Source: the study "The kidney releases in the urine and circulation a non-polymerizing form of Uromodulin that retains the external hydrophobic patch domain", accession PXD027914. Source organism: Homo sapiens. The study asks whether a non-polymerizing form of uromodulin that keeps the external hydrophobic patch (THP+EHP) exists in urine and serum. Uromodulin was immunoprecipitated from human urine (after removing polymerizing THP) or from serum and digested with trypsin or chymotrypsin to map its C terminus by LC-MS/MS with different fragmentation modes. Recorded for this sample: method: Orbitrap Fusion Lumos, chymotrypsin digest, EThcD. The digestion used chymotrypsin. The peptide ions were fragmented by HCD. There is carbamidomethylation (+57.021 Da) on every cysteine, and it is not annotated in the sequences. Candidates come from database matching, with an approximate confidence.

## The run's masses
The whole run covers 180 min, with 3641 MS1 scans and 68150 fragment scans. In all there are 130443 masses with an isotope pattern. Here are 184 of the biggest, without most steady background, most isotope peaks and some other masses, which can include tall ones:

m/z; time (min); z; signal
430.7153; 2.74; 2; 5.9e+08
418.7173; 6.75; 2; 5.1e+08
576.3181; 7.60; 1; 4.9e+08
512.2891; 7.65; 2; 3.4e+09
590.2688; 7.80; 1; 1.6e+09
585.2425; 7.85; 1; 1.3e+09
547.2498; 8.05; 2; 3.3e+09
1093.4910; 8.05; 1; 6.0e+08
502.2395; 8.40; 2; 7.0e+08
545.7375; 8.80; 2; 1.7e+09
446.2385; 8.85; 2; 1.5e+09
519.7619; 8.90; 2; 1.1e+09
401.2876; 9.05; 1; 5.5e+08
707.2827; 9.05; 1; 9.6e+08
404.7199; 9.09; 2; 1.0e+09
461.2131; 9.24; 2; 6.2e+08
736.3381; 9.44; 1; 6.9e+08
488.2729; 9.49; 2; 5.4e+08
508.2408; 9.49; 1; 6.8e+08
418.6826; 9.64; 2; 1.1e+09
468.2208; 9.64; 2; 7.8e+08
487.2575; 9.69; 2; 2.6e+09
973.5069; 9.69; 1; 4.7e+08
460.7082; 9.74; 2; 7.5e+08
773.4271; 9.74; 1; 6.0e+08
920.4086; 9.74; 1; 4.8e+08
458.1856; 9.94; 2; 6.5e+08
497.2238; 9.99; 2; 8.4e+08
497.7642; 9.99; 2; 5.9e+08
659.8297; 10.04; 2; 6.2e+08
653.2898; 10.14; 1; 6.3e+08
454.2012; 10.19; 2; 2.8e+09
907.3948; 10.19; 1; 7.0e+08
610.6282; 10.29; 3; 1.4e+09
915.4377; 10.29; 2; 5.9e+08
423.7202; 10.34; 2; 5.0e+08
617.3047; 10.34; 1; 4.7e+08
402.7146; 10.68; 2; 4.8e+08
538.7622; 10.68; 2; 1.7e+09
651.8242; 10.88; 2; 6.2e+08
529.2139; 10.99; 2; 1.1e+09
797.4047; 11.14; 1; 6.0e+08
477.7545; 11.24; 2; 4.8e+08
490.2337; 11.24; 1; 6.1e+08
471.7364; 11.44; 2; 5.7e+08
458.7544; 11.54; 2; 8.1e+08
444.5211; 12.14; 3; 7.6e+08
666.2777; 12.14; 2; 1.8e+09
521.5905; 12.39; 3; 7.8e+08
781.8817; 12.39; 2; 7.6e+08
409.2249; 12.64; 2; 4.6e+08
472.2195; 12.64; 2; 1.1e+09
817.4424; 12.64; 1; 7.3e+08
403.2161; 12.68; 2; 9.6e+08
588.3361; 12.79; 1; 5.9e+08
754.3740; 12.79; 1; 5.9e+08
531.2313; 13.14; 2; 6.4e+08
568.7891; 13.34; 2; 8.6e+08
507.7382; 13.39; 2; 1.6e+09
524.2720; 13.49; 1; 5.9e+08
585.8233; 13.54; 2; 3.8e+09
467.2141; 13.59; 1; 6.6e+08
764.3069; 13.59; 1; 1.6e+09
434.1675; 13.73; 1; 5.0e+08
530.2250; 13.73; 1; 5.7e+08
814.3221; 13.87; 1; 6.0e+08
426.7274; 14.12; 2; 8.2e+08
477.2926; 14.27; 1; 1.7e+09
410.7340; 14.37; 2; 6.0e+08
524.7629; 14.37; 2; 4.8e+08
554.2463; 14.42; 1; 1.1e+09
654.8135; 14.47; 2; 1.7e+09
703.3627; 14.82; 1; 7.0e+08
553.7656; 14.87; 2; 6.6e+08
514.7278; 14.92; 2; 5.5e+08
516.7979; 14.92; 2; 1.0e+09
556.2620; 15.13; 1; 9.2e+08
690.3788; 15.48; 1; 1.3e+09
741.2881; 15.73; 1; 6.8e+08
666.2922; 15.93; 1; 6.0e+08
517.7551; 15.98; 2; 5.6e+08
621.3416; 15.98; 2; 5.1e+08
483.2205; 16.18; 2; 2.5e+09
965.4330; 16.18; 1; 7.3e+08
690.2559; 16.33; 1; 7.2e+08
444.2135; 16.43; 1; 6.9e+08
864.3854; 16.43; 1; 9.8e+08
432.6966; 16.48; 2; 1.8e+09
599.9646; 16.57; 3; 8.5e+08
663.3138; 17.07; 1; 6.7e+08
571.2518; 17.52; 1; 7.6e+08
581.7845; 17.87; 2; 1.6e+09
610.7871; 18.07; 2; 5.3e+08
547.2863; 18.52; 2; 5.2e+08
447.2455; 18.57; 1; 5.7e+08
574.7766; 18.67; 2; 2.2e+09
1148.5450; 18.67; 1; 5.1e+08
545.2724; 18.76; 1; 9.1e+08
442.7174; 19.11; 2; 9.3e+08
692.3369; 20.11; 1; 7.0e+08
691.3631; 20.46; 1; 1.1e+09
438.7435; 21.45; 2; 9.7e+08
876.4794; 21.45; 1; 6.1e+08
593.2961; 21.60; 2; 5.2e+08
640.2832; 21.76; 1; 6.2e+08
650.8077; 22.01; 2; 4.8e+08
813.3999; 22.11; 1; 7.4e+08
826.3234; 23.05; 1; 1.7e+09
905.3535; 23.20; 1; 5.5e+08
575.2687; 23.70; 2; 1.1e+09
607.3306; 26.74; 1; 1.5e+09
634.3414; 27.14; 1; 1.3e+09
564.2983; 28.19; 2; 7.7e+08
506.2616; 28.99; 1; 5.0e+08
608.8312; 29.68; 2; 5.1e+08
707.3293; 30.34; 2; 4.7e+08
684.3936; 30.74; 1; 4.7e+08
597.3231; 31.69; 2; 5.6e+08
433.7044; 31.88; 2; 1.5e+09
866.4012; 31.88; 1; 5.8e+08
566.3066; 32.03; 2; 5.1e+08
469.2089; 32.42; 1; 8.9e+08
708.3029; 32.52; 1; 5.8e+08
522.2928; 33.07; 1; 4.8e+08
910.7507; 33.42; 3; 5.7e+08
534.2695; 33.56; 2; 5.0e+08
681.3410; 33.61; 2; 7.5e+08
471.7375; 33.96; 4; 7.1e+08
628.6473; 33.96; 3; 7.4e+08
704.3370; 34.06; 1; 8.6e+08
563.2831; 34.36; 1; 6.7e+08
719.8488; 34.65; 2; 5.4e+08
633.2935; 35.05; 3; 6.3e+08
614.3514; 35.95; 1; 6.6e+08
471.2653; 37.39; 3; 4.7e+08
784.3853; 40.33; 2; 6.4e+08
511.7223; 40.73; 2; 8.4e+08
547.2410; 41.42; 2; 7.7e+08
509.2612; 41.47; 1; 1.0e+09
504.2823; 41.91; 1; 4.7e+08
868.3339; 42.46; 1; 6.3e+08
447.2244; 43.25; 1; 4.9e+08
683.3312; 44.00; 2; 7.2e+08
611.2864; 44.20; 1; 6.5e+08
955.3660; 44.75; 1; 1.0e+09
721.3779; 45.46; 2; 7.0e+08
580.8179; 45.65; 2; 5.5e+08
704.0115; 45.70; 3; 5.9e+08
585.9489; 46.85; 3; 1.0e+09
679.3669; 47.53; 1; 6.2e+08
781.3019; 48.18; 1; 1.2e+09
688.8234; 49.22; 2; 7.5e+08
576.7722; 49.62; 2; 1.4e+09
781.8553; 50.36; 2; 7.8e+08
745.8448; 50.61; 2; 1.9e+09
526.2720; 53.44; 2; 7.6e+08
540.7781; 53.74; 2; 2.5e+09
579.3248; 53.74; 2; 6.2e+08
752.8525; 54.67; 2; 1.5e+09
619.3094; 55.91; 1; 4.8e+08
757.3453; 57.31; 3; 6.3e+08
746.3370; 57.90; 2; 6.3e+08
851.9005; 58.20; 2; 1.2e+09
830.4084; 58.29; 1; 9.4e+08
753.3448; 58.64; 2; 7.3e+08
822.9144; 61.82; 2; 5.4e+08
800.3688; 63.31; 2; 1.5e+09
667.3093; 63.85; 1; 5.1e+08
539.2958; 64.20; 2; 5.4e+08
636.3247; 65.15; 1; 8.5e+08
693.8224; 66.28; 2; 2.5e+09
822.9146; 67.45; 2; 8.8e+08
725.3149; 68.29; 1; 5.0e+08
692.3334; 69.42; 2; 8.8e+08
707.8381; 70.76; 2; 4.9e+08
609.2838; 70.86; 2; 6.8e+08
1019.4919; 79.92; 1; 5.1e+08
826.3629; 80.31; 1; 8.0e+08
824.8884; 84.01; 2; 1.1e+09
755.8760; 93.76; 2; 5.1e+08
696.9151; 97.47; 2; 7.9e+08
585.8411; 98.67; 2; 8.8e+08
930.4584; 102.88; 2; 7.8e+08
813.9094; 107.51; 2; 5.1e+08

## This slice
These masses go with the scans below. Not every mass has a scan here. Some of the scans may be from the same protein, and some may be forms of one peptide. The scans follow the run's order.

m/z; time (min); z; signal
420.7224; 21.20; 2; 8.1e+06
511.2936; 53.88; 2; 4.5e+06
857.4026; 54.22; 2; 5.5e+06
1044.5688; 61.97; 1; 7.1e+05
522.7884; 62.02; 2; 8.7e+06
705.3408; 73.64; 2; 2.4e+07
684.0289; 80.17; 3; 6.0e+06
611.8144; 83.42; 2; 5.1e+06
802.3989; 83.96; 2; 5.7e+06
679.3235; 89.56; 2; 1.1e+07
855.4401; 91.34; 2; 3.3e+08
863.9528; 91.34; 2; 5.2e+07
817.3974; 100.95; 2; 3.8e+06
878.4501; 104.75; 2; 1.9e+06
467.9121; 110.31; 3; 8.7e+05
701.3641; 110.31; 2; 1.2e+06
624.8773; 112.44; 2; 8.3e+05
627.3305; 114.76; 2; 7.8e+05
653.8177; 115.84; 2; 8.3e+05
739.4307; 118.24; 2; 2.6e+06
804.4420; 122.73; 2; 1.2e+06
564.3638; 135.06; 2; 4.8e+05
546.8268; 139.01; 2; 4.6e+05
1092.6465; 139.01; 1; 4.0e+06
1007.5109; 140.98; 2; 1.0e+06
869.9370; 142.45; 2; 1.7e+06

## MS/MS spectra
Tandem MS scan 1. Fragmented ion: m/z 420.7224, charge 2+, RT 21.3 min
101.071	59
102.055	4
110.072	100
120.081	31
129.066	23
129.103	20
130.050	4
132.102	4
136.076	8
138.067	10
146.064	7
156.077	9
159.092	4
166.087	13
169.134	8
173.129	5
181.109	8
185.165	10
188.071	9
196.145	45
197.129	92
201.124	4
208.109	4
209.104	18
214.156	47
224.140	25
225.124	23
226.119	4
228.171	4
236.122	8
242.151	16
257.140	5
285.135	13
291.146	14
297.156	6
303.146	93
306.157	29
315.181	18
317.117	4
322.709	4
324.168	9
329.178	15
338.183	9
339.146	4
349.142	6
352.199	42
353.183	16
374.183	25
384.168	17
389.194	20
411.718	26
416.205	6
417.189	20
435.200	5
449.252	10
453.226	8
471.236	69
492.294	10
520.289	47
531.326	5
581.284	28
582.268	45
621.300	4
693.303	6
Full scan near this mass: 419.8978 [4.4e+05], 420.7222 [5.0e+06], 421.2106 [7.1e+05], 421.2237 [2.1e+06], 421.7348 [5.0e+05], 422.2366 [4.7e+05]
Assignments:
mz,ion
110.07,immonium H
303.15,y2
471.24,y4
101.07,a1
214.16,a2
520.29,b5-H2O
582.27,y5-NH3
352.20,b3-H2O
120.08,immonium F
306.16,internal PAH
411.72,prec-H2O^2
374.18,y3
224.14,b2-H2O
225.12,b2-NH3
209.10,internal AH
242.15,b2
353.18,b3-NH3
329.18,b6-H2O^2
285.14,y2-H2O
166.09,y1
449.25,b4-H2O
338.18,b6^2
453.23,y4-H2O
236.12,y4^2
181.11,internal AH-CO
297.16,internal QPA
226.12,internal QP
Best candidate: QIQPAHF
Confidence: firm, 99%
Alternatives: none in contention

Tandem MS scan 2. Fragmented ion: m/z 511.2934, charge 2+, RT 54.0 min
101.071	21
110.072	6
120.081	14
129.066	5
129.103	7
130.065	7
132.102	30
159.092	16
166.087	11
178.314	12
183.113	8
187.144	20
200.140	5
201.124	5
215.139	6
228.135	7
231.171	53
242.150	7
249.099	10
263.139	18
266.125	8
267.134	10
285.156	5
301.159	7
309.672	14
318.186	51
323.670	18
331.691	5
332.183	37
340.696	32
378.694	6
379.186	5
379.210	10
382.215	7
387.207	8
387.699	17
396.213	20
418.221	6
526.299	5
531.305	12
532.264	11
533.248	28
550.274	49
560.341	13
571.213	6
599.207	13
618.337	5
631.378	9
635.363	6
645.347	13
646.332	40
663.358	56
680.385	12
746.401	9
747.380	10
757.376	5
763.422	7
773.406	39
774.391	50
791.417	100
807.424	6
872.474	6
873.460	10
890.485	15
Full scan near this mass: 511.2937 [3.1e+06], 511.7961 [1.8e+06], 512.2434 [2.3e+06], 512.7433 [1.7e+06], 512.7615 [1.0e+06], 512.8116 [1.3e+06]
Assignments:
mz,ion
791.42,b7
663.36,b6
231.17,y2
774.39,b7-NH3
550.27,b5
646.33,b6-NH3
773.41,b7-H2O
332.18,b6^2
132.10,y1
533.25,b5-NH3
101.07,a1
396.21,b7^2
323.67,b6-NH3^2
387.70,b7-NH3^2
890.49,b8
645.35,b6-H2O
532.26,b5-H2O
379.21,b3
249.10,b2-NH3
873.46,b8-NH3
266.13,b2
387.21,b7-H2O^2
242.15,internal LQ
763.42,a7
228.14,internal NL
110.07,immonium H
635.36,a6
418.22,b4-H2O
872.47,b8-H2O
200.14,internal NL-CO
285.16,internal LGN
Best candidate: QHLGNLQVL
Confidence: good, 95%
Alternatives: none in contention

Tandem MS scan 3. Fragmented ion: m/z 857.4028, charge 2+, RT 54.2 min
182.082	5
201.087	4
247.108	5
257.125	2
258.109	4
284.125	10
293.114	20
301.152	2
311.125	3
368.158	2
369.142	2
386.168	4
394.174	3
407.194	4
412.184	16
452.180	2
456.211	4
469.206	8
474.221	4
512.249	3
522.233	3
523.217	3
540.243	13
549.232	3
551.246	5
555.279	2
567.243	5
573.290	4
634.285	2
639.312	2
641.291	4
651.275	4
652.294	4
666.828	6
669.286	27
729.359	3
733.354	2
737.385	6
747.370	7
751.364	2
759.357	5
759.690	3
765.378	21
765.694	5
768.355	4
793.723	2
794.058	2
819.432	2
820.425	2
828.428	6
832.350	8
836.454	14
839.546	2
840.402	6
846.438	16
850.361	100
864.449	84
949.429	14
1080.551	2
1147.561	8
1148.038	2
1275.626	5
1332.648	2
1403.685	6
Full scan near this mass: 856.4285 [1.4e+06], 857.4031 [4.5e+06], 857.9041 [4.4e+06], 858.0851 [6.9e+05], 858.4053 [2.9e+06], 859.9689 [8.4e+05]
Assignments:
mz,ion
850.36,y8
864.45,b8
765.38,b7
293.11,y2-H2O
412.18,internal PGEQ
846.44,b8-H2O
836.45,a8
949.43,y9
540.24,internal PGEQGA
284.13,internal PGE
832.35,y8-H2O
1147.56,b11
469.21,internal PGEQG
747.37,b7-H2O
1403.69,b14
737.39,a7
666.83,b13^2
182.08,y1
567.24,y5
551.25,b5
1275.63,b12
258.11,internal EQ
201.09,internal AE
386.17,internal EQGA
407.19,b3
652.29,b6
311.13,y2
549.23,y5-H2O
1332.65,b13
257.13,internal QGA
634.29,b6-H2O
Best candidate: KYDGSTIVPGEQGAEY
Confidence: firm, 99%
Alternatives: none in contention

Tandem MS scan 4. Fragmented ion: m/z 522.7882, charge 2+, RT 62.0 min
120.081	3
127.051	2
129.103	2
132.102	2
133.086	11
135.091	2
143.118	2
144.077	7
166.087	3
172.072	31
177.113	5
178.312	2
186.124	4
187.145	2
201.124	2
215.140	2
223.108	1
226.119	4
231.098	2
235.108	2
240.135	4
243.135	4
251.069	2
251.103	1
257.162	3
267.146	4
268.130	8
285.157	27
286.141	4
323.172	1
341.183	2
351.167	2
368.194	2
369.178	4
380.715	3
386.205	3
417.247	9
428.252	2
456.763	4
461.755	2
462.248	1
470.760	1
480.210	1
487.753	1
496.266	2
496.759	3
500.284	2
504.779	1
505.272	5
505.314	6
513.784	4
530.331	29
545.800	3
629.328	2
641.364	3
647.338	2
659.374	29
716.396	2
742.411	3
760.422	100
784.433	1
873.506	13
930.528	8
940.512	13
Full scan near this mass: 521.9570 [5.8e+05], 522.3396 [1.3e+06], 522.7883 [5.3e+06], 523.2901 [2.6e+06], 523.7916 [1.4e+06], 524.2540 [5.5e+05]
Assignments:
mz,ion
760.42,y6
172.07,b2
530.33,y4
659.37,y5
285.16,b3
873.51,y7
417.25,y3
930.53,y8
268.13,b3-NH3
144.08,a2
456.76,y8-H2O^2
513.78,prec-H2O^2
243.14,y2-H2O
369.18,b4-NH3
267.15,b3-H2O
742.41,y6-H2O
641.36,y5-H2O
257.16,a3
380.72,y6^2
386.21,b4
231.10,internal TE
500.28,internal TELR
368.19,b4-H2O
187.15,internal LT-CO
215.14,internal LT
428.25,y7-H2O^2
132.10,y1
784.43,b7
Best candidate: NGLTELREL
Confidence: firm, 99%
Alternatives: none in contention

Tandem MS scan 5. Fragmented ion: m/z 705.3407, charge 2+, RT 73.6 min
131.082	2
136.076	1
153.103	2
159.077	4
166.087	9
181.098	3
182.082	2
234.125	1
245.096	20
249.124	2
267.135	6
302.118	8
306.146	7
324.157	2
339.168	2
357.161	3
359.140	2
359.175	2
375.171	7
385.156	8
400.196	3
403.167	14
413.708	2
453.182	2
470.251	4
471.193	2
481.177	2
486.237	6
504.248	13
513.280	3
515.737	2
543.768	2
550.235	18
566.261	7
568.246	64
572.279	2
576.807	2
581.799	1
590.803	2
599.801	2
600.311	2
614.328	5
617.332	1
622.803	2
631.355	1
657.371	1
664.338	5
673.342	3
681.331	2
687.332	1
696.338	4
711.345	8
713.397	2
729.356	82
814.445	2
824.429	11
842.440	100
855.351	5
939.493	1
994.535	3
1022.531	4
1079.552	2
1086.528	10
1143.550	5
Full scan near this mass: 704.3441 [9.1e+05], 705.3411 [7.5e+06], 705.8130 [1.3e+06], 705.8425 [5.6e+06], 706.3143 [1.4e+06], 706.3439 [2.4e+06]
Assignments:
mz,ion
842.44,b7
729.36,b6
568.25,y5
245.10,internal PM[+15.9949]
550.24,y5-H2O
403.17,internal PM[+15.9949]GT
504.25,y5-CH4SO
824.43,b7-H2O
1086.53,b9
166.09,y1
711.35,b6-H2O
302.12,internal PM[+15.9949]G
306.15,y3-H2O
267.14,y2
1143.55,b10
614.33,b5
1022.53,b9-CH4SO
159.08,internal GT
470.25,b8^2
696.34,prec-H2O^2
673.34,prec-CH4SO^2
400.20,b3
513.28,b4
622.80,b11^2
681.33,y6
453.18,y4-H2O
814.45,a7
471.19,y4
249.12,y2-H2O
324.16,y3
1079.55,b10-CH4SO
543.77,b9^2
131.08,internal GT-CO
572.28,b10^2
939.49,b8
617.33,y6-CH4SO
Best candidate: ENRLTDIPM[+15.9949]GTF
Confidence: firm, 99%
Alternatives: none in contention

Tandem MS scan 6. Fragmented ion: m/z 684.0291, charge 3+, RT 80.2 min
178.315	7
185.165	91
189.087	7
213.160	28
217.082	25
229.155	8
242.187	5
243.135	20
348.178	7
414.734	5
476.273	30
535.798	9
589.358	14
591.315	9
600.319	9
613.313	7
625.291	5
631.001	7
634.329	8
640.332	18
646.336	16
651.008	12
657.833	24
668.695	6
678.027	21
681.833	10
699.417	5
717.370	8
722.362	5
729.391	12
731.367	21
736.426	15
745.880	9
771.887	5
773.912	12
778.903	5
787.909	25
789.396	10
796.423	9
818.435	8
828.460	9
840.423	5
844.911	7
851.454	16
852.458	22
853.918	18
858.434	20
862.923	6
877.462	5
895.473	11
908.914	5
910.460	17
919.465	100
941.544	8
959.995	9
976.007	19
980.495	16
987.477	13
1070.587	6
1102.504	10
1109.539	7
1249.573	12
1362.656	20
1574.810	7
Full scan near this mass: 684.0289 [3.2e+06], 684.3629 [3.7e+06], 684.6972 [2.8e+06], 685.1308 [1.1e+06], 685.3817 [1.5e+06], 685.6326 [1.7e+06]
Assignments:
mz,ion
919.47,y15^2
185.17,a2
476.27,y4
213.16,b2
787.91,b13^2
217.08,internal SE
657.83,b11^2
731.37,b12^2
678.03,prec-H2O^3
243.14,y2-H2O
976.01,y16^2
910.46,y15-H2O^2
980.50,y8
851.45,y7
736.43,y6
589.36,y5
651.01,y16^3
895.47,b15^2
535.80,b9^2
828.46,b7
591.32,b10-H2O^2
960.00,b16^2
600.32,b10^2
941.54,b8
818.44,y13^2
1109.54,y9
189.09,internal SE-CO
613.31,y15^3
1574.81,b13
348.18,y3
1070.59,b9
242.19,internal IK
699.42,b6
778.90,b13-H2O^2
722.36,b12-H2O^2
414.73,b7^2
Best candidate: VISDRKELEEDFIKSEL
Confidence: firm, 99%
Alternatives: none in contention

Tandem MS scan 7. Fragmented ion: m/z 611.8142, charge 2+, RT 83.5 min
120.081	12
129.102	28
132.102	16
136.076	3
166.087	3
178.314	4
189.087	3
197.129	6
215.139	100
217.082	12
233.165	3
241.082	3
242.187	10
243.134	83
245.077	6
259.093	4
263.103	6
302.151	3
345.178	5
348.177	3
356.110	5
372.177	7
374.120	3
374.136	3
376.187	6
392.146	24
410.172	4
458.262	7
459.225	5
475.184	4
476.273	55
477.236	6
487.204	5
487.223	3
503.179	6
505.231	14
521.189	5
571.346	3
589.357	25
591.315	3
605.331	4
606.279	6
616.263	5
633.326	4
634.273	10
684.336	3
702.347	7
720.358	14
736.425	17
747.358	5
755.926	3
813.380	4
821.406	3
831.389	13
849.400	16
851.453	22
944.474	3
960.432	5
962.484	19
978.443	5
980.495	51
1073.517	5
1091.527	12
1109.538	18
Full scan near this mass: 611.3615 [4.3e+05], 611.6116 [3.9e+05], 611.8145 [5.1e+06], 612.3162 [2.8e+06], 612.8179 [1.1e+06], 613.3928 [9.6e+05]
Relative to scan 6, this peptide measures about 827.45 Da lighter. Shared peaks include scan 6's y3, y4, y5, y6, y7, y8 and y9. Shifted by that mass: scan 6's b9 to 243.13 (b2 here), b13 to 747.36 (b6 here).
Assignments:
mz,ion
215.14,a2
243.13,b2
476.27,y4
980.50,y8
589.36,y5
392.15,internal EDF
851.45,y7
962.48,b8
1109.54,y9
736.43,y6
132.10,y1
505.23,internal EDFI
120.08,immonium F
217.08,internal SE
1091.53,b9
242.19,internal IK
634.27,b5
458.26,y4-H2O
372.18,b3
376.19,internal DFI
263.10,internal DF
606.28,a5
245.08,internal ED
1073.52,b9-H2O
345.18,internal KSE
356.11,internal EED-H2O
616.26,b5-H2O
521.19,internal EEDF
747.36,b6
487.20,b4
259.09,internal EE
348.18,y3
189.09,internal SE-CO
571.35,y5-H2O
374.14,internal EDF-H2O
944.47,b8-H2O
374.12,internal EED
241.08,internal EE-H2O
Best candidate: LEEDFIKSEL
Confidence: firm, 99%
Alternatives: none in contention

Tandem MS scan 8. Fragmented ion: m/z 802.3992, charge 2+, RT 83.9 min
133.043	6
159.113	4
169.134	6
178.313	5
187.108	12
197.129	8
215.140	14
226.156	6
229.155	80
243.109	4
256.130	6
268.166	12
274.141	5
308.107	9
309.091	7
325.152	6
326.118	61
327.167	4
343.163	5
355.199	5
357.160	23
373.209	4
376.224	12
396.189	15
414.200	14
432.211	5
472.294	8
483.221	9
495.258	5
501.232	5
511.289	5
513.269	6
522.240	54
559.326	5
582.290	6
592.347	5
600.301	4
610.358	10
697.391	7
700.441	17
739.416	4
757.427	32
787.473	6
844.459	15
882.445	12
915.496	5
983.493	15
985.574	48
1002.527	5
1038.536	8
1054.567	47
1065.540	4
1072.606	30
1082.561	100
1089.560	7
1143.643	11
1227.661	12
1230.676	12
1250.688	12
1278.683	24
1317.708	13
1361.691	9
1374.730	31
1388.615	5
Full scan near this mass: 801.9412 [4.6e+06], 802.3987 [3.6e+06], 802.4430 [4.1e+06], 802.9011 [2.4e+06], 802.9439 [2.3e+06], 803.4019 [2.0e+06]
Assignments:
mz,ion
1082.56,b10
326.12,y2
522.24,y4
1054.57,a10
1278.68,b12
357.16,internal PVC
983.49,b9
882.45,b8
1250.69,a12
308.11,y2-H2O
1361.69,y12
133.04,immonium C(cam)
243.11,b2
1065.54,b10-NH3
Best candidate: NQPRLGTDTVPVCF
Confidence: good, 90%
Alternatives: none in contention

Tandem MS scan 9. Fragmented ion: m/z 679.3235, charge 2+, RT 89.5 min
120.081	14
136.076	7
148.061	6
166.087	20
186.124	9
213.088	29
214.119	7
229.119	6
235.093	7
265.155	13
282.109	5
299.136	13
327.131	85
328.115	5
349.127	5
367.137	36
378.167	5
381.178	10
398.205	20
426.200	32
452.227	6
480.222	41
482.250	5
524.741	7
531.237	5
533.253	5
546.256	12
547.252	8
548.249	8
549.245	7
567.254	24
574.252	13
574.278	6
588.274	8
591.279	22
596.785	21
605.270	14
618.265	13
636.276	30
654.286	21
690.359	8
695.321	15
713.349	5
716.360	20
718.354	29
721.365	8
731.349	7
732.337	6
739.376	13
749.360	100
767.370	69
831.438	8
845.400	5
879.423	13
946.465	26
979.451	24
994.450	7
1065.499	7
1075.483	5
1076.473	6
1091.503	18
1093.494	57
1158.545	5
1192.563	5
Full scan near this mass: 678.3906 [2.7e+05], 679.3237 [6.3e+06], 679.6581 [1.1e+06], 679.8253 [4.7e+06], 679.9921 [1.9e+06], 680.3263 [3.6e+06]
Assignments:
mz,ion
749.36,b7-H2O
327.13,internal PDN
767.37,b7
1093.49,b10
480.22,b4
367.14,b3
426.20,internal PDNV
636.28,b6-H2O
213.09,internal PD
567.25,b5
979.45,b9
591.28,y5
596.79,b11^2
654.29,b6
166.09,y1
120.08,immonium F
265.16,y2
739.38,a7
574.25,y5-NH3
186.12,internal NV-CO
588.27,b11-NH3^2
547.25,b10^2
549.25,b5-H2O
1065.50,a10
214.12,internal NV
1076.47,b10-NH3
452.23,a4
349.13,b3-H2O
1192.56,b11
1075.48,b10-H2O
Best candidate: DNHISSLPDNVF
Confidence: firm, 99%
Alternatives: none in contention

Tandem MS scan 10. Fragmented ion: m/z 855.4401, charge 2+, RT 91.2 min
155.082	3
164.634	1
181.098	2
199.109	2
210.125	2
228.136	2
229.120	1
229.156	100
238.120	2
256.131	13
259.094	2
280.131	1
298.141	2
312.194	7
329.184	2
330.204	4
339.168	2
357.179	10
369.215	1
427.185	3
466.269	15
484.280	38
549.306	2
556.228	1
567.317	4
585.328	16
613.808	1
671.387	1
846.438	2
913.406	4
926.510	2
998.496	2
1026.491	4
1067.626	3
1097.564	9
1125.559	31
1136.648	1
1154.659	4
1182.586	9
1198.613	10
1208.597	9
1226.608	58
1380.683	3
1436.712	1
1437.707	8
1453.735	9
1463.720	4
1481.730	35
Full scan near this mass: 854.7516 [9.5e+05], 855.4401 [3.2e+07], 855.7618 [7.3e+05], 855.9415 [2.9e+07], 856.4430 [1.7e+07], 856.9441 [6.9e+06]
Assignments:
mz,ion
229.16,y2
1226.61,b12
484.28,y5
1481.73,b15
1125.56,b11
585.33,y6
466.27,y5-H2O
256.13,internal PTG
357.18,internal TPTG
1198.61,a12
1453.74,a15
1097.56,a11
1208.60,b12-H2O
1026.49,b10
1463.72,b15-H2O
913.41,b9
1154.66,y12
567.32,y6-H2O
155.08,internal GP
427.19,b4
1067.63,y11
259.09,internal EE
846.44,prec-H2O^2
298.14,b3
181.10,internal TP-H2O
998.50,a10
238.12,internal PTG-H2O
199.11,internal TP
280.13,b3-H2O
613.81,b12^2
229.12,internal VE
556.23,b5
369.22,y4-H2O
1136.65,y12-H2O
Best candidate: [-17.0265]-QSVEESGGRLVTPTGPL
Confidence: fair, 75%
Alternatives: none in contention

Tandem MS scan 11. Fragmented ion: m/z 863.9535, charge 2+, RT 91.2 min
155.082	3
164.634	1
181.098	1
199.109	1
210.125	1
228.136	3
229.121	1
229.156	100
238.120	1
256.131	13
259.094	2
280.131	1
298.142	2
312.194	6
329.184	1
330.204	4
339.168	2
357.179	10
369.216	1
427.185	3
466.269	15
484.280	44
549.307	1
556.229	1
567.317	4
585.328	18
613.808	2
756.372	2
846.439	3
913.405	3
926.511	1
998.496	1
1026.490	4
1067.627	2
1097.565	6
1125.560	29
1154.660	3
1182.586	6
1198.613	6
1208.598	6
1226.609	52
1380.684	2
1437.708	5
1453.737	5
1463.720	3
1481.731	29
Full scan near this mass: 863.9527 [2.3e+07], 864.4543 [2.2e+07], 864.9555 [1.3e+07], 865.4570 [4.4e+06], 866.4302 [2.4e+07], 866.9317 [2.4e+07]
Assignments:
mz,ion
1226.61,b12-NH3
484.28,y5
1125.56,b11-NH3
585.33,y6
466.27,y5-H2O
256.13,internal TPG
567.32,y6-H2O
1026.49,b10-NH3
155.08,internal PG
1154.66,y12
913.41,b9-NH3
427.19,b4-NH3
1067.63,y11
259.09,internal EE
298.14,b3-NH3
613.81,b12-NH3^2
238.12,internal TPG-H2O
181.10,internal TP-H2O
199.11,internal TP
556.23,b5-NH3
229.12,internal VE
369.22,y4-H2O
Best candidate: QSVEESGGRLVTPTPGL
Confidence: fair, 80%
Alternatives: QSVEESGGRLVTPTGPL (speculative, 5%)

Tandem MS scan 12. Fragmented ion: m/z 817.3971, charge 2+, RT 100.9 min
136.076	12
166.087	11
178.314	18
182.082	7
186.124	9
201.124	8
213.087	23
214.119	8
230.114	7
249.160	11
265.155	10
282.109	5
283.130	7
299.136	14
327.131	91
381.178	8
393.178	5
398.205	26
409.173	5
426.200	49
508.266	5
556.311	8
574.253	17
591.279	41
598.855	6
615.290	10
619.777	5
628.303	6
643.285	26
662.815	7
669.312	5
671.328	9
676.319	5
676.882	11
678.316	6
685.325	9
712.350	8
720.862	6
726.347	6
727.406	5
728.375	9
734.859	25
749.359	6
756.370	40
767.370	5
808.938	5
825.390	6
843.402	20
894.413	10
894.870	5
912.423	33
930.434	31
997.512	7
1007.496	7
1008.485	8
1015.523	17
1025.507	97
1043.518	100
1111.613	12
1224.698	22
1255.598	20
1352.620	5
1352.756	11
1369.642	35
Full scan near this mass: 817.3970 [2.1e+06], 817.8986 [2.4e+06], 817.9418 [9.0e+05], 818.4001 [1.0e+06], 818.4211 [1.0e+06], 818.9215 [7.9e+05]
Relative to scan 9, this peptide measures about 276.15 Da heavier. Shared peaks include scan 9's y1, y2 and y5. Shifted by that mass: that scan's b3 to 643.29 (b5 here), b4 to 756.37 (b6 here), b5 to 843.40 (b7 here), b6 to 930.43 (b8 here), b7 to 1043.52 (b9 here).
Assignments:
mz,ion
1043.52,b9
1025.51,b9-H2O
327.13,internal PDN
426.20,internal PDNV
591.28,y5
756.37,b6
1369.64,b12
912.42,b8-H2O
930.43,b8
643.29,b5
734.86,b13^2
213.09,internal PD
1255.60,b11
843.40,b7
1015.52,a9
574.25,y5-NH3
136.08,immonium Y
249.16,a2
166.09,y1
615.29,a5
265.16,y2
685.33,b12^2
186.12,internal NV-CO
728.38,a6
201.12,internal IS
214.12,internal NV
628.30,b11^2
825.39,b7-H2O
726.35,b13-NH3^2
1352.62,b12-NH3
676.32,b12-H2O^2
Best candidate: LYDNHISSLPDNVF
Confidence: firm, 99%
Alternatives: none in contention

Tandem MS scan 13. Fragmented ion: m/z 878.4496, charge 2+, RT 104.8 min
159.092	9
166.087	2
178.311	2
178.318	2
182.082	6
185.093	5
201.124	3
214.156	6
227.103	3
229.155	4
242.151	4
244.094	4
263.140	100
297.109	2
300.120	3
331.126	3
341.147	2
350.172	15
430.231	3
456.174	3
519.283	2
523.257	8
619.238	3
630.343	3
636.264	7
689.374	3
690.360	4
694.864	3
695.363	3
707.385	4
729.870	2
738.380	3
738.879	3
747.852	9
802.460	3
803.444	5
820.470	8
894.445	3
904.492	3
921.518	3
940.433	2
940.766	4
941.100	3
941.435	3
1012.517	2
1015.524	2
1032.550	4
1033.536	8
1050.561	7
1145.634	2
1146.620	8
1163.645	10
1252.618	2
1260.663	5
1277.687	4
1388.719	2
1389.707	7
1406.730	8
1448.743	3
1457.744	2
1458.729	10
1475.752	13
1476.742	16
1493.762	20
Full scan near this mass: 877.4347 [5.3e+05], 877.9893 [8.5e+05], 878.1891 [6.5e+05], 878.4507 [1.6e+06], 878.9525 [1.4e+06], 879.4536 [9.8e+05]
Assignments:
mz,ion
263.14,y2
1493.76,b13
1476.74,b13-NH3
350.17,y3
1475.75,b13-H2O
1163.65,b10
1033.54,b9-NH3
1146.62,b10-NH3
820.47,b7
1406.73,b12
1389.71,b12-NH3
1050.56,b9
214.16,a2
1260.66,b11-NH3
185.09,internal SP
803.44,b7-NH3
1277.69,b11
707.39,b6
242.15,b2
690.36,b6-NH3
244.09,internal NE
1032.55,b9-H2O
695.36,b12-NH3^2
630.34,b11-H2O^2
694.86,b12-H2O^2
921.52,b8
331.13,internal NES
904.49,b8-NH3
802.46,b7-H2O
738.88,b13-NH3^2
738.38,b13-H2O^2
689.37,b6-H2O
1388.72,b12-H2O
166.09,y1
1145.63,b10-H2O
Best candidate: QILNTHITELNESPF
Confidence: firm, 99%
Alternatives: none in contention

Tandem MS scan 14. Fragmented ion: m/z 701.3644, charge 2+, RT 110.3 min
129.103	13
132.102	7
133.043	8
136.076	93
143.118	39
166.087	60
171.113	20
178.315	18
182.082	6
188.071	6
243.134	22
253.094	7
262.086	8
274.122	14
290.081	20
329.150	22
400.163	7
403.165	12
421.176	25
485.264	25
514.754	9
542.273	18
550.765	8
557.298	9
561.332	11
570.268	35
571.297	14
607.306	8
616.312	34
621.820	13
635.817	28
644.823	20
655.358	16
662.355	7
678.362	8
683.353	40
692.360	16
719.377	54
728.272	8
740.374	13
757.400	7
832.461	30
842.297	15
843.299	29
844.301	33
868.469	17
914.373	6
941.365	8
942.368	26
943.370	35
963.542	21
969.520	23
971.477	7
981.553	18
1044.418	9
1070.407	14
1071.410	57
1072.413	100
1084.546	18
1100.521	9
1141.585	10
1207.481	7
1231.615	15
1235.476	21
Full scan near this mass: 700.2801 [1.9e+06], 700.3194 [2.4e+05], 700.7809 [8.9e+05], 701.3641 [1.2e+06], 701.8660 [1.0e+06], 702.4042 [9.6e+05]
Assignments:
mz,ion
719.38,y6
683.35,b6
143.12,a2
570.27,b5
616.31,y10^2
832.46,y7
635.82,b11^2
485.26,y8^2
421.18,y3
969.52,y8
243.13,y2-H2O
963.54,b9-H2O
290.08,internal CE
171.11,b2
1084.55,y9
542.27,a5
981.55,b9
868.47,b8
655.36,a6
692.36,prec-H2O^2
1231.62,y10
571.30,b10^2
274.12,internal LC
740.37,b7
403.17,y3-H2O
1141.59,b10
262.09,internal CE-CO
133.04,immonium C(cam)
607.31,y10-H2O^2
662.36,y5
253.09,internal DH
132.10,y1
400.16,internal FDH
Best candidate: GIFDHLGKLCEL
Confidence: firm, 99%
Alternatives: none in contention

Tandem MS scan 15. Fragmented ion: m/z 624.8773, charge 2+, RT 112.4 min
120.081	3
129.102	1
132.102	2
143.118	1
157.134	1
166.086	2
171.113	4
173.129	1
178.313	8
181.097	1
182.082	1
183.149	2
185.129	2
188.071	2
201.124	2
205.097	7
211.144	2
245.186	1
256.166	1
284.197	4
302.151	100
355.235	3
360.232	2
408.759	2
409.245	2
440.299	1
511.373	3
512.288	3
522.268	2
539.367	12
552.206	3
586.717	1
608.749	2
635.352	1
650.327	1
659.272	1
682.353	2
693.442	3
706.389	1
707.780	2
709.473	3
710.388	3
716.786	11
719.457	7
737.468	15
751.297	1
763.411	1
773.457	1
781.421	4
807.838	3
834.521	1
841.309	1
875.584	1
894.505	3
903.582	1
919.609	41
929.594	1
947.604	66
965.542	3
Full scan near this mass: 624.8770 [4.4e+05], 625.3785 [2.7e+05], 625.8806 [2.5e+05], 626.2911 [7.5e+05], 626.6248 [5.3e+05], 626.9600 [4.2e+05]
Assignments:
mz,ion
302.15,y2
947.60,b9
919.61,a9
737.47,b7
539.37,b5
719.46,b7-H2O
205.10,y1
171.11,internal VA
284.20,internal IVA
511.37,a5
709.47,a7
512.29,y4
710.39,y6
183.15,internal PL-CO
409.25,internal PTPL
360.23,b7-H2O^2
408.76,b8-H2O^2
211.14,internal PL
143.12,internal VA-CO
929.59,b9-H2O
440.30,b4
834.52,b8
Best candidate: RIVAVPTPLPW
Confidence: firm, 99%
Alternatives: none in contention

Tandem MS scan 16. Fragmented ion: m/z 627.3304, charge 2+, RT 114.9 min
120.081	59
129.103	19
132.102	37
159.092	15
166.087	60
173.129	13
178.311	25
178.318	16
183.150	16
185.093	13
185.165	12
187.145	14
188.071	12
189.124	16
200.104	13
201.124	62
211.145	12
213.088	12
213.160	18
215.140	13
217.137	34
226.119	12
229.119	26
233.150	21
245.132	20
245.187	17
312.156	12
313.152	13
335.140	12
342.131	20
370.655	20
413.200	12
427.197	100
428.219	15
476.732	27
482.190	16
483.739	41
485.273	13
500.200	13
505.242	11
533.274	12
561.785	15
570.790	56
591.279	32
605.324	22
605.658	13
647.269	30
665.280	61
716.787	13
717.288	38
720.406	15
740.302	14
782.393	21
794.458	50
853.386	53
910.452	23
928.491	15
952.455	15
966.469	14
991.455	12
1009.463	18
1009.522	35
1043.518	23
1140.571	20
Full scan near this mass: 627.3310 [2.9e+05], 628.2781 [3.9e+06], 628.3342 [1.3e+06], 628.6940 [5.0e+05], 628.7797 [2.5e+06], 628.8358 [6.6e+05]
Assignments:
mz,ion
427.20,b8^2
120.08,immonium F
570.79,y11^2
853.39,b8
483.74,b9^2
132.10,y1
1043.52,y10
1140.57,y11
189.12,y2
183.15,a2
561.79,b11^2
928.49,y9
966.47,b9
211.15,b2
533.27,b10^2
Best candidate: IPDGAFDHLVGL
Confidence: firm, 98%
Alternatives: none in contention

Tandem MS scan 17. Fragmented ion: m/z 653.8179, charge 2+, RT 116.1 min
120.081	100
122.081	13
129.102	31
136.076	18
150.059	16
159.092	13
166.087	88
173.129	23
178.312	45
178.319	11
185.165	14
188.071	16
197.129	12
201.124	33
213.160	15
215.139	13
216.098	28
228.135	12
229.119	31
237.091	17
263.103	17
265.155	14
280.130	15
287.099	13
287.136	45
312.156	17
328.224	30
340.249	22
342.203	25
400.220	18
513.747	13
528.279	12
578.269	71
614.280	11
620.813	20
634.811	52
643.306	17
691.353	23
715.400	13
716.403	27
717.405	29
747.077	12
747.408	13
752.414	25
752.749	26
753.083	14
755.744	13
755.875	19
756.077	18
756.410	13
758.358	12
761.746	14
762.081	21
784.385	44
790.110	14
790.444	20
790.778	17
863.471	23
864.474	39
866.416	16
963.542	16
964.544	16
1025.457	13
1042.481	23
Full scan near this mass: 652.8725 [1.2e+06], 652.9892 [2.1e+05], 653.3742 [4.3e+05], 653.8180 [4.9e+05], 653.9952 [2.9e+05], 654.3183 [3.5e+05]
Assignments:
mz,ion
120.08,immonium F
166.09,y1
287.14,b3
216.10,b2
1042.48,b10
400.22,b4
643.31,b6
265.16,y2
287.10,internal DGN
1025.46,b10-NH3
528.28,b5
Best candidate: TNALQDLDGNVF
Confidence: firm, 99%
Alternatives: none in contention

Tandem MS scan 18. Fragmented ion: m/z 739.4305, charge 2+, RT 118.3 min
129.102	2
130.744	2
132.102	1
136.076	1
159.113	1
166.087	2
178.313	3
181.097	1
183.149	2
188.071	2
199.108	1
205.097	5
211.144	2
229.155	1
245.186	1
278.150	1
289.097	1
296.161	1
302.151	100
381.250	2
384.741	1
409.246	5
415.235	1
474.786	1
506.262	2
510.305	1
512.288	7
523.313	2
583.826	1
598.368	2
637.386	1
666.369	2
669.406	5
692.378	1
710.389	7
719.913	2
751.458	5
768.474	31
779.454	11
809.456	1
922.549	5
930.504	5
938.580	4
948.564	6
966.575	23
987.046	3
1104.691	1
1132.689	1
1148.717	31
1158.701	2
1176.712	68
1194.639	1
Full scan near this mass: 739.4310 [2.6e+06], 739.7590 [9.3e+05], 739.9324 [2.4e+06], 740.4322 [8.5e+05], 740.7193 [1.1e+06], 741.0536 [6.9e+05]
Compared with scan 15, this peptide measures about 229.11 Da heavier. Shared peaks include scan 15's y1, y2, y4 and y6. Moved by the same mass: scan 15's b4 to 669.41 (b7 here), b5 to 768.47 (b8 here), b7 to 966.58 (b10 here), b9 to 1176.71 (b12 here).
Assignments:
mz,ion
302.15,y2
1176.71,b12
768.47,b8
1148.72,a12
966.58,b10
710.39,y6
512.29,y4
948.56,b10-H2O
409.25,internal PTPL
205.10,y1
669.41,b7
938.58,a10
183.15,internal PL-CO
523.31,b11-H2O^2
1158.70,b12-H2O
598.37,b6
211.14,internal PL
809.46,y7
474.79,b10-H2O^2
199.11,internal PT
637.39,b13^2
181.10,internal PT-H2O
415.24,y3
278.15,internal PTP-H2O
296.16,internal PTP
384.74,b8^2
692.38,y6-H2O
Best candidate: TGARIVAVPTPLPW
Confidence: firm, 99%
Alternatives: none in contention

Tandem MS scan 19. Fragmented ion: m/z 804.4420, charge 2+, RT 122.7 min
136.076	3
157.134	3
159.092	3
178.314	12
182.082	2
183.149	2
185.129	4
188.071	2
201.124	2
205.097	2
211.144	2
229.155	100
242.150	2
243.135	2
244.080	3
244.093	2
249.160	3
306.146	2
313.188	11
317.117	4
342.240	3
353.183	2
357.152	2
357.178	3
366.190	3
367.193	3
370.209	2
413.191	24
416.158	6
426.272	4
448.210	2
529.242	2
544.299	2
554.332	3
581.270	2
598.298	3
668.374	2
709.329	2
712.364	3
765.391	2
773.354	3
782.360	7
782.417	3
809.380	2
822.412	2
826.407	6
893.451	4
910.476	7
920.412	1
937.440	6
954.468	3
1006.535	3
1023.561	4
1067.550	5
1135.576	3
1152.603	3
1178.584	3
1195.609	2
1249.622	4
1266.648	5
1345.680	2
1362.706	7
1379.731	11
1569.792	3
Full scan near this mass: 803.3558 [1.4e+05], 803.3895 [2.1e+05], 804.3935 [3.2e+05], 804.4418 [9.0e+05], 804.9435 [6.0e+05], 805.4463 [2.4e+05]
Assignments:
mz,ion
229.16,y2
313.19,b3
1379.73,b12
1362.71,b12-NH3
910.48,b8
1266.65,b11
1023.56,b9
893.45,b8-NH3
426.27,b4
185.13,b2
1249.62,b11-NH3
157.13,a2
1152.60,b10
357.18,internal LEN
1006.54,b9-NH3
342.24,y3
554.33,b5
782.42,b7
1135.58,b10-NH3
242.15,internal IQ
244.09,internal EN
357.15,internal QNN
668.37,b6
370.21,internal QLQ
765.39,b7-NH3
211.14,y2-H2O
243.14,internal LE
Best candidate: AIQLQNNQLENLPL
Confidence: firm, 99%
Alternatives: none in contention

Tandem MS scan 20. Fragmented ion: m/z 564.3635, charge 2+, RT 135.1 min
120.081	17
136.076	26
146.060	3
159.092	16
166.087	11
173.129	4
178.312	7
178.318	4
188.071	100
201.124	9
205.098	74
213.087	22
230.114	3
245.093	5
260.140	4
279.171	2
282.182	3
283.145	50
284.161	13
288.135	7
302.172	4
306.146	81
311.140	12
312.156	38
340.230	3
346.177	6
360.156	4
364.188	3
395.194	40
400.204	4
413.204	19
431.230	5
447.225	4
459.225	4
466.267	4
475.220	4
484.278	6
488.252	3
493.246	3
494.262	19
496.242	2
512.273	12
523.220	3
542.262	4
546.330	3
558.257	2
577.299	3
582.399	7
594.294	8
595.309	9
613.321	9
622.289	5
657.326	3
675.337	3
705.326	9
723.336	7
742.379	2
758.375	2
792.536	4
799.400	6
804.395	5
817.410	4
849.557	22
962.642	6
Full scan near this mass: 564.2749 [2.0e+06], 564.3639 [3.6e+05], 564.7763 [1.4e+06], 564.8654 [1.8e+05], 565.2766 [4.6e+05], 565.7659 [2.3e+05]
Assignments:
mz,ion
849.56,b8
120.08,immonium F
166.09,y1
582.40,b5
962.64,b9
792.54,b7
546.33,y5
340.23,b6^2
279.17,y2
Best candidate: KLQVLPIGLF
Confidence: fair, 65%
Alternatives: none in contention

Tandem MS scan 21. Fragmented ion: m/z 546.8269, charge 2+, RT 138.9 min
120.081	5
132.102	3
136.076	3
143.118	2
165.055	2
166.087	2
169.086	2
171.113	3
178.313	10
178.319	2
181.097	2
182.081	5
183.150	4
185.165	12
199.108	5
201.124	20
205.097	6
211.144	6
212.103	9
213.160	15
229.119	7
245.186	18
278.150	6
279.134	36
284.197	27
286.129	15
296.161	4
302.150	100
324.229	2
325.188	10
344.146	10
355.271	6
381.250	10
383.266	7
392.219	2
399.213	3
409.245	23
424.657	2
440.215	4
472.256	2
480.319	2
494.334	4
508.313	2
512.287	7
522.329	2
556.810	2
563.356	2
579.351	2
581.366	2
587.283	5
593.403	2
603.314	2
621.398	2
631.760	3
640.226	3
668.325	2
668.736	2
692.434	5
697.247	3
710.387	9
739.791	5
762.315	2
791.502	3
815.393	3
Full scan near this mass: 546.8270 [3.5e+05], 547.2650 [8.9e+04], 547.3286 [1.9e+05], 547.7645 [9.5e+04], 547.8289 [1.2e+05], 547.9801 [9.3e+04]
Against scan 15, this peptide measures about 156.10 Da lighter. The peaks in common include that scan's y1, y2, y4 and y6. Shifted by that mass: scan 15's b4 to 284.20 (b3 here), b5 to 383.27 (b4 here), b7 to 581.37 (b6 here), b9 to 791.50 (b8 here).
Assignments:
mz,ion
302.15,y2
284.20,b3
409.25,internal PTPL
213.16,b2
185.17,a2
710.39,y6
512.29,y4
383.27,b4
278.15,internal PTP-H2O
205.10,y1
355.27,a4
296.16,internal PTP
791.50,b8
563.36,b6-H2O
581.37,b6
480.32,b5
Best candidate: IVAVPTPLPW
Confidence: firm, 99%
Alternatives: none in contention

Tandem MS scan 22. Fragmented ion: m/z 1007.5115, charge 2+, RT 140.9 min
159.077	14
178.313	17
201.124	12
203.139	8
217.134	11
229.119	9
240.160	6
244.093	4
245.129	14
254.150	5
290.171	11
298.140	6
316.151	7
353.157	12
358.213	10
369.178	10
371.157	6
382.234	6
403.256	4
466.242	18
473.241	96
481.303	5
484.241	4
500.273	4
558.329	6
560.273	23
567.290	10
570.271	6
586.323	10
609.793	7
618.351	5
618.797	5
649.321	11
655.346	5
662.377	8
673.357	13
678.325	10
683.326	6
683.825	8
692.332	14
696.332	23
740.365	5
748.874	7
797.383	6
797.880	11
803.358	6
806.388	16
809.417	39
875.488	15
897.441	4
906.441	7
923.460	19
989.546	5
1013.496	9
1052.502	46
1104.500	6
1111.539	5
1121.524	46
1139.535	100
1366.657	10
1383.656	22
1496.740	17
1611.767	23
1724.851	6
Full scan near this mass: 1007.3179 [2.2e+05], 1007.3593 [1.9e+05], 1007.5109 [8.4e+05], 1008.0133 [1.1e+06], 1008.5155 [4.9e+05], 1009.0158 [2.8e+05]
Assignments:
mz,ion
1139.54,b10
473.24,internal PFLN[+0.9840]
1052.50,b9
1121.52,b10-H2O
809.42,b7
1611.77,b14
696.33,b6
1383.66,b12
923.46,b8
466.24,b4
1496.74,b13
806.39,b14^2
875.49,y8
692.33,b12^2
245.13,internal PF
159.08,internal SA
673.36,internal PFLN[+0.9840]IS
353.16,b3
201.12,internal IS
290.17,y3
217.13,internal PF-CO
797.88,b14-NH3^2
586.32,internal PFLN[+0.9840]I
567.29,b5
358.21,internal PFL
678.33,b6-H2O
229.12,internal LN[+0.9840]
683.83,b12-NH3^2
203.14,y2
316.15,internal N[+0.9840]IS
906.44,b16^2
748.87,b13^2
609.79,b11-H2O^2
797.38,b14-H2O^2
1724.85,b15
570.27,b10^2
298.14,internal N[+0.9840]IS-H2O
683.33,b12-H2O^2
1111.54,a10
618.80,b11^2
740.37,b13-NH3^2
403.26,y4
897.44,b16-H2O^2
244.09,internal NE
500.27,y5-H2O
Best candidate: NTHITELNESPFLN[+0.9840]ISAL
Confidence: firm, 99%
Alternatives: none in contention

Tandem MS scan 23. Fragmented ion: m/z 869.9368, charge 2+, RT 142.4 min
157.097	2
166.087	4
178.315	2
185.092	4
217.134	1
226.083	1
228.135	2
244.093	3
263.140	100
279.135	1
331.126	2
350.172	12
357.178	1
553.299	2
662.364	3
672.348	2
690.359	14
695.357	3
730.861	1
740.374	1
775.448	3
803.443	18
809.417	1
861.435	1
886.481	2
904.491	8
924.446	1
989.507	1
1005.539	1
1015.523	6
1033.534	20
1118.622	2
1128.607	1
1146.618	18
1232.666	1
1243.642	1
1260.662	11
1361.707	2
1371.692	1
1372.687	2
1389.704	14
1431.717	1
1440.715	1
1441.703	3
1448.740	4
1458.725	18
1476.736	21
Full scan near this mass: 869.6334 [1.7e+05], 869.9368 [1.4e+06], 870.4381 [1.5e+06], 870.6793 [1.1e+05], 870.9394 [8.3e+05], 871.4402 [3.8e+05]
Against scan 13, the neutral mass is about 17.03 Da lighter. The peaks in common include that scan's y1, y2 and y3. Shifted by that mass: scan 13's b6 to 690.36, b7 to 803.44, b8 to 904.49, b9 to 1033.53, b10 to 1146.62.
Assignments:
mz,ion
263.14,y2
1476.74,b13
1033.53,b9
1146.62,b10
803.44,b7
1458.73,b13-H2O
1389.70,b12
690.36,b6
350.17,y3
1260.66,b11
904.49,b8
1015.52,b9-H2O
1448.74,a13
185.09,internal SP
166.09,y1
244.09,internal NE
662.36,a6
695.36,b12^2
775.45,a7
886.48,b8-H2O
672.35,b6-H2O
228.14,internal LN
157.10,internal SP-CO
553.30,b5
1361.71,a12
331.13,internal NES
1372.69,b12-NH3
1118.62,a10
1128.61,b10-H2O
226.08,internal NE-H2O
1005.54,a9
357.18,internal ELN
1243.64,b11-NH3
1232.67,a11
1371.69,b12-H2O
Best candidate: [-17.0265]-QILNTHITELNESPF
Confidence: firm, 99%
Alternatives: none in contention

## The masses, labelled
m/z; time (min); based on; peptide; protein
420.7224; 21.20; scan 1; QIQPAHF; LRRC15
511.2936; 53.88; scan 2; QHLGNLQVL; LRRC15
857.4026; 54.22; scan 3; KYDGSTIVPGEQGAEY; COTL1
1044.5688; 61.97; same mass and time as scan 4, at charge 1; NGLTELREL; LRRC15
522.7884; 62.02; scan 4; NGLTELREL; LRRC15
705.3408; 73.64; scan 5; ENRLTDIPM[+15.9949]GTF; LRRC15
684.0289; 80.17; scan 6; VISDRKELEEDFIKSEL; COTL1
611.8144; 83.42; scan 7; LEEDFIKSEL; COTL1
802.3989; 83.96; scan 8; NQPRLGTDTVPVCF; LRRC15
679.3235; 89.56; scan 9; DNHISSLPDNVF; LRRC15
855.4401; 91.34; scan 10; [-17.0265]-QSVEESGGRLVTPTGPL (uncertain); -
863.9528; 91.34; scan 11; QSVEESGGRLVTPTPGL (uncertain); -
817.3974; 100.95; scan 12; LYDNHISSLPDNVF; LRRC15
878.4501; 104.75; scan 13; QILNTHITELNESPF; LRRC15
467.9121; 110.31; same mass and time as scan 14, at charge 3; GIFDHLGKLCEL; LRRC15
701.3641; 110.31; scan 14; GIFDHLGKLCEL; LRRC15
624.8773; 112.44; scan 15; RIVAVPTPLPW; LRRC15
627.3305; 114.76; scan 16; IPDGAFDHLVGL; LRRC15
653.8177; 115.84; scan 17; TNALQDLDGNVF; LRRC15
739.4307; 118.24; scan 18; TGARIVAVPTPLPW; LRRC15
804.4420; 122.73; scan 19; AIQLQNNQLENLPL; LRRC15
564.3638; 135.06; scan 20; KLQVLPIGLF (uncertain); LRRC15, if the peptide is right
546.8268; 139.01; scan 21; IVAVPTPLPW; LRRC15
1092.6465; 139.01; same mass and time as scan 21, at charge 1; IVAVPTPLPW; LRRC15
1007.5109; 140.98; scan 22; NTHITELNESPFLN[+0.9840]ISAL; LRRC15
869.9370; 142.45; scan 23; [-17.0265]-QILNTHITELNESPF; LRRC15

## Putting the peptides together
- Scans 1, 2, 4, 5, 8, 9, 12, 13, 14, 15, 16, 17, 18, 19, 21, 22 and 23: 16 peptides of Leucine-rich repeat-containing protein 15 (LRRC15, Q8TF66). These scans cover residues 40-53, 59-79, 139-145, 164-175, 194-202, 206-217, 300-313, 338-346, 350-361, 393-418 and 441-454 of its 581 residues. Scan 20 may belong here too.
- Scans 3, 6 and 7: 3 peptides of Coactosin-like protein (COTL1, Q14019). These scans cover residues 30-45 and 113-129 of its 142 residues.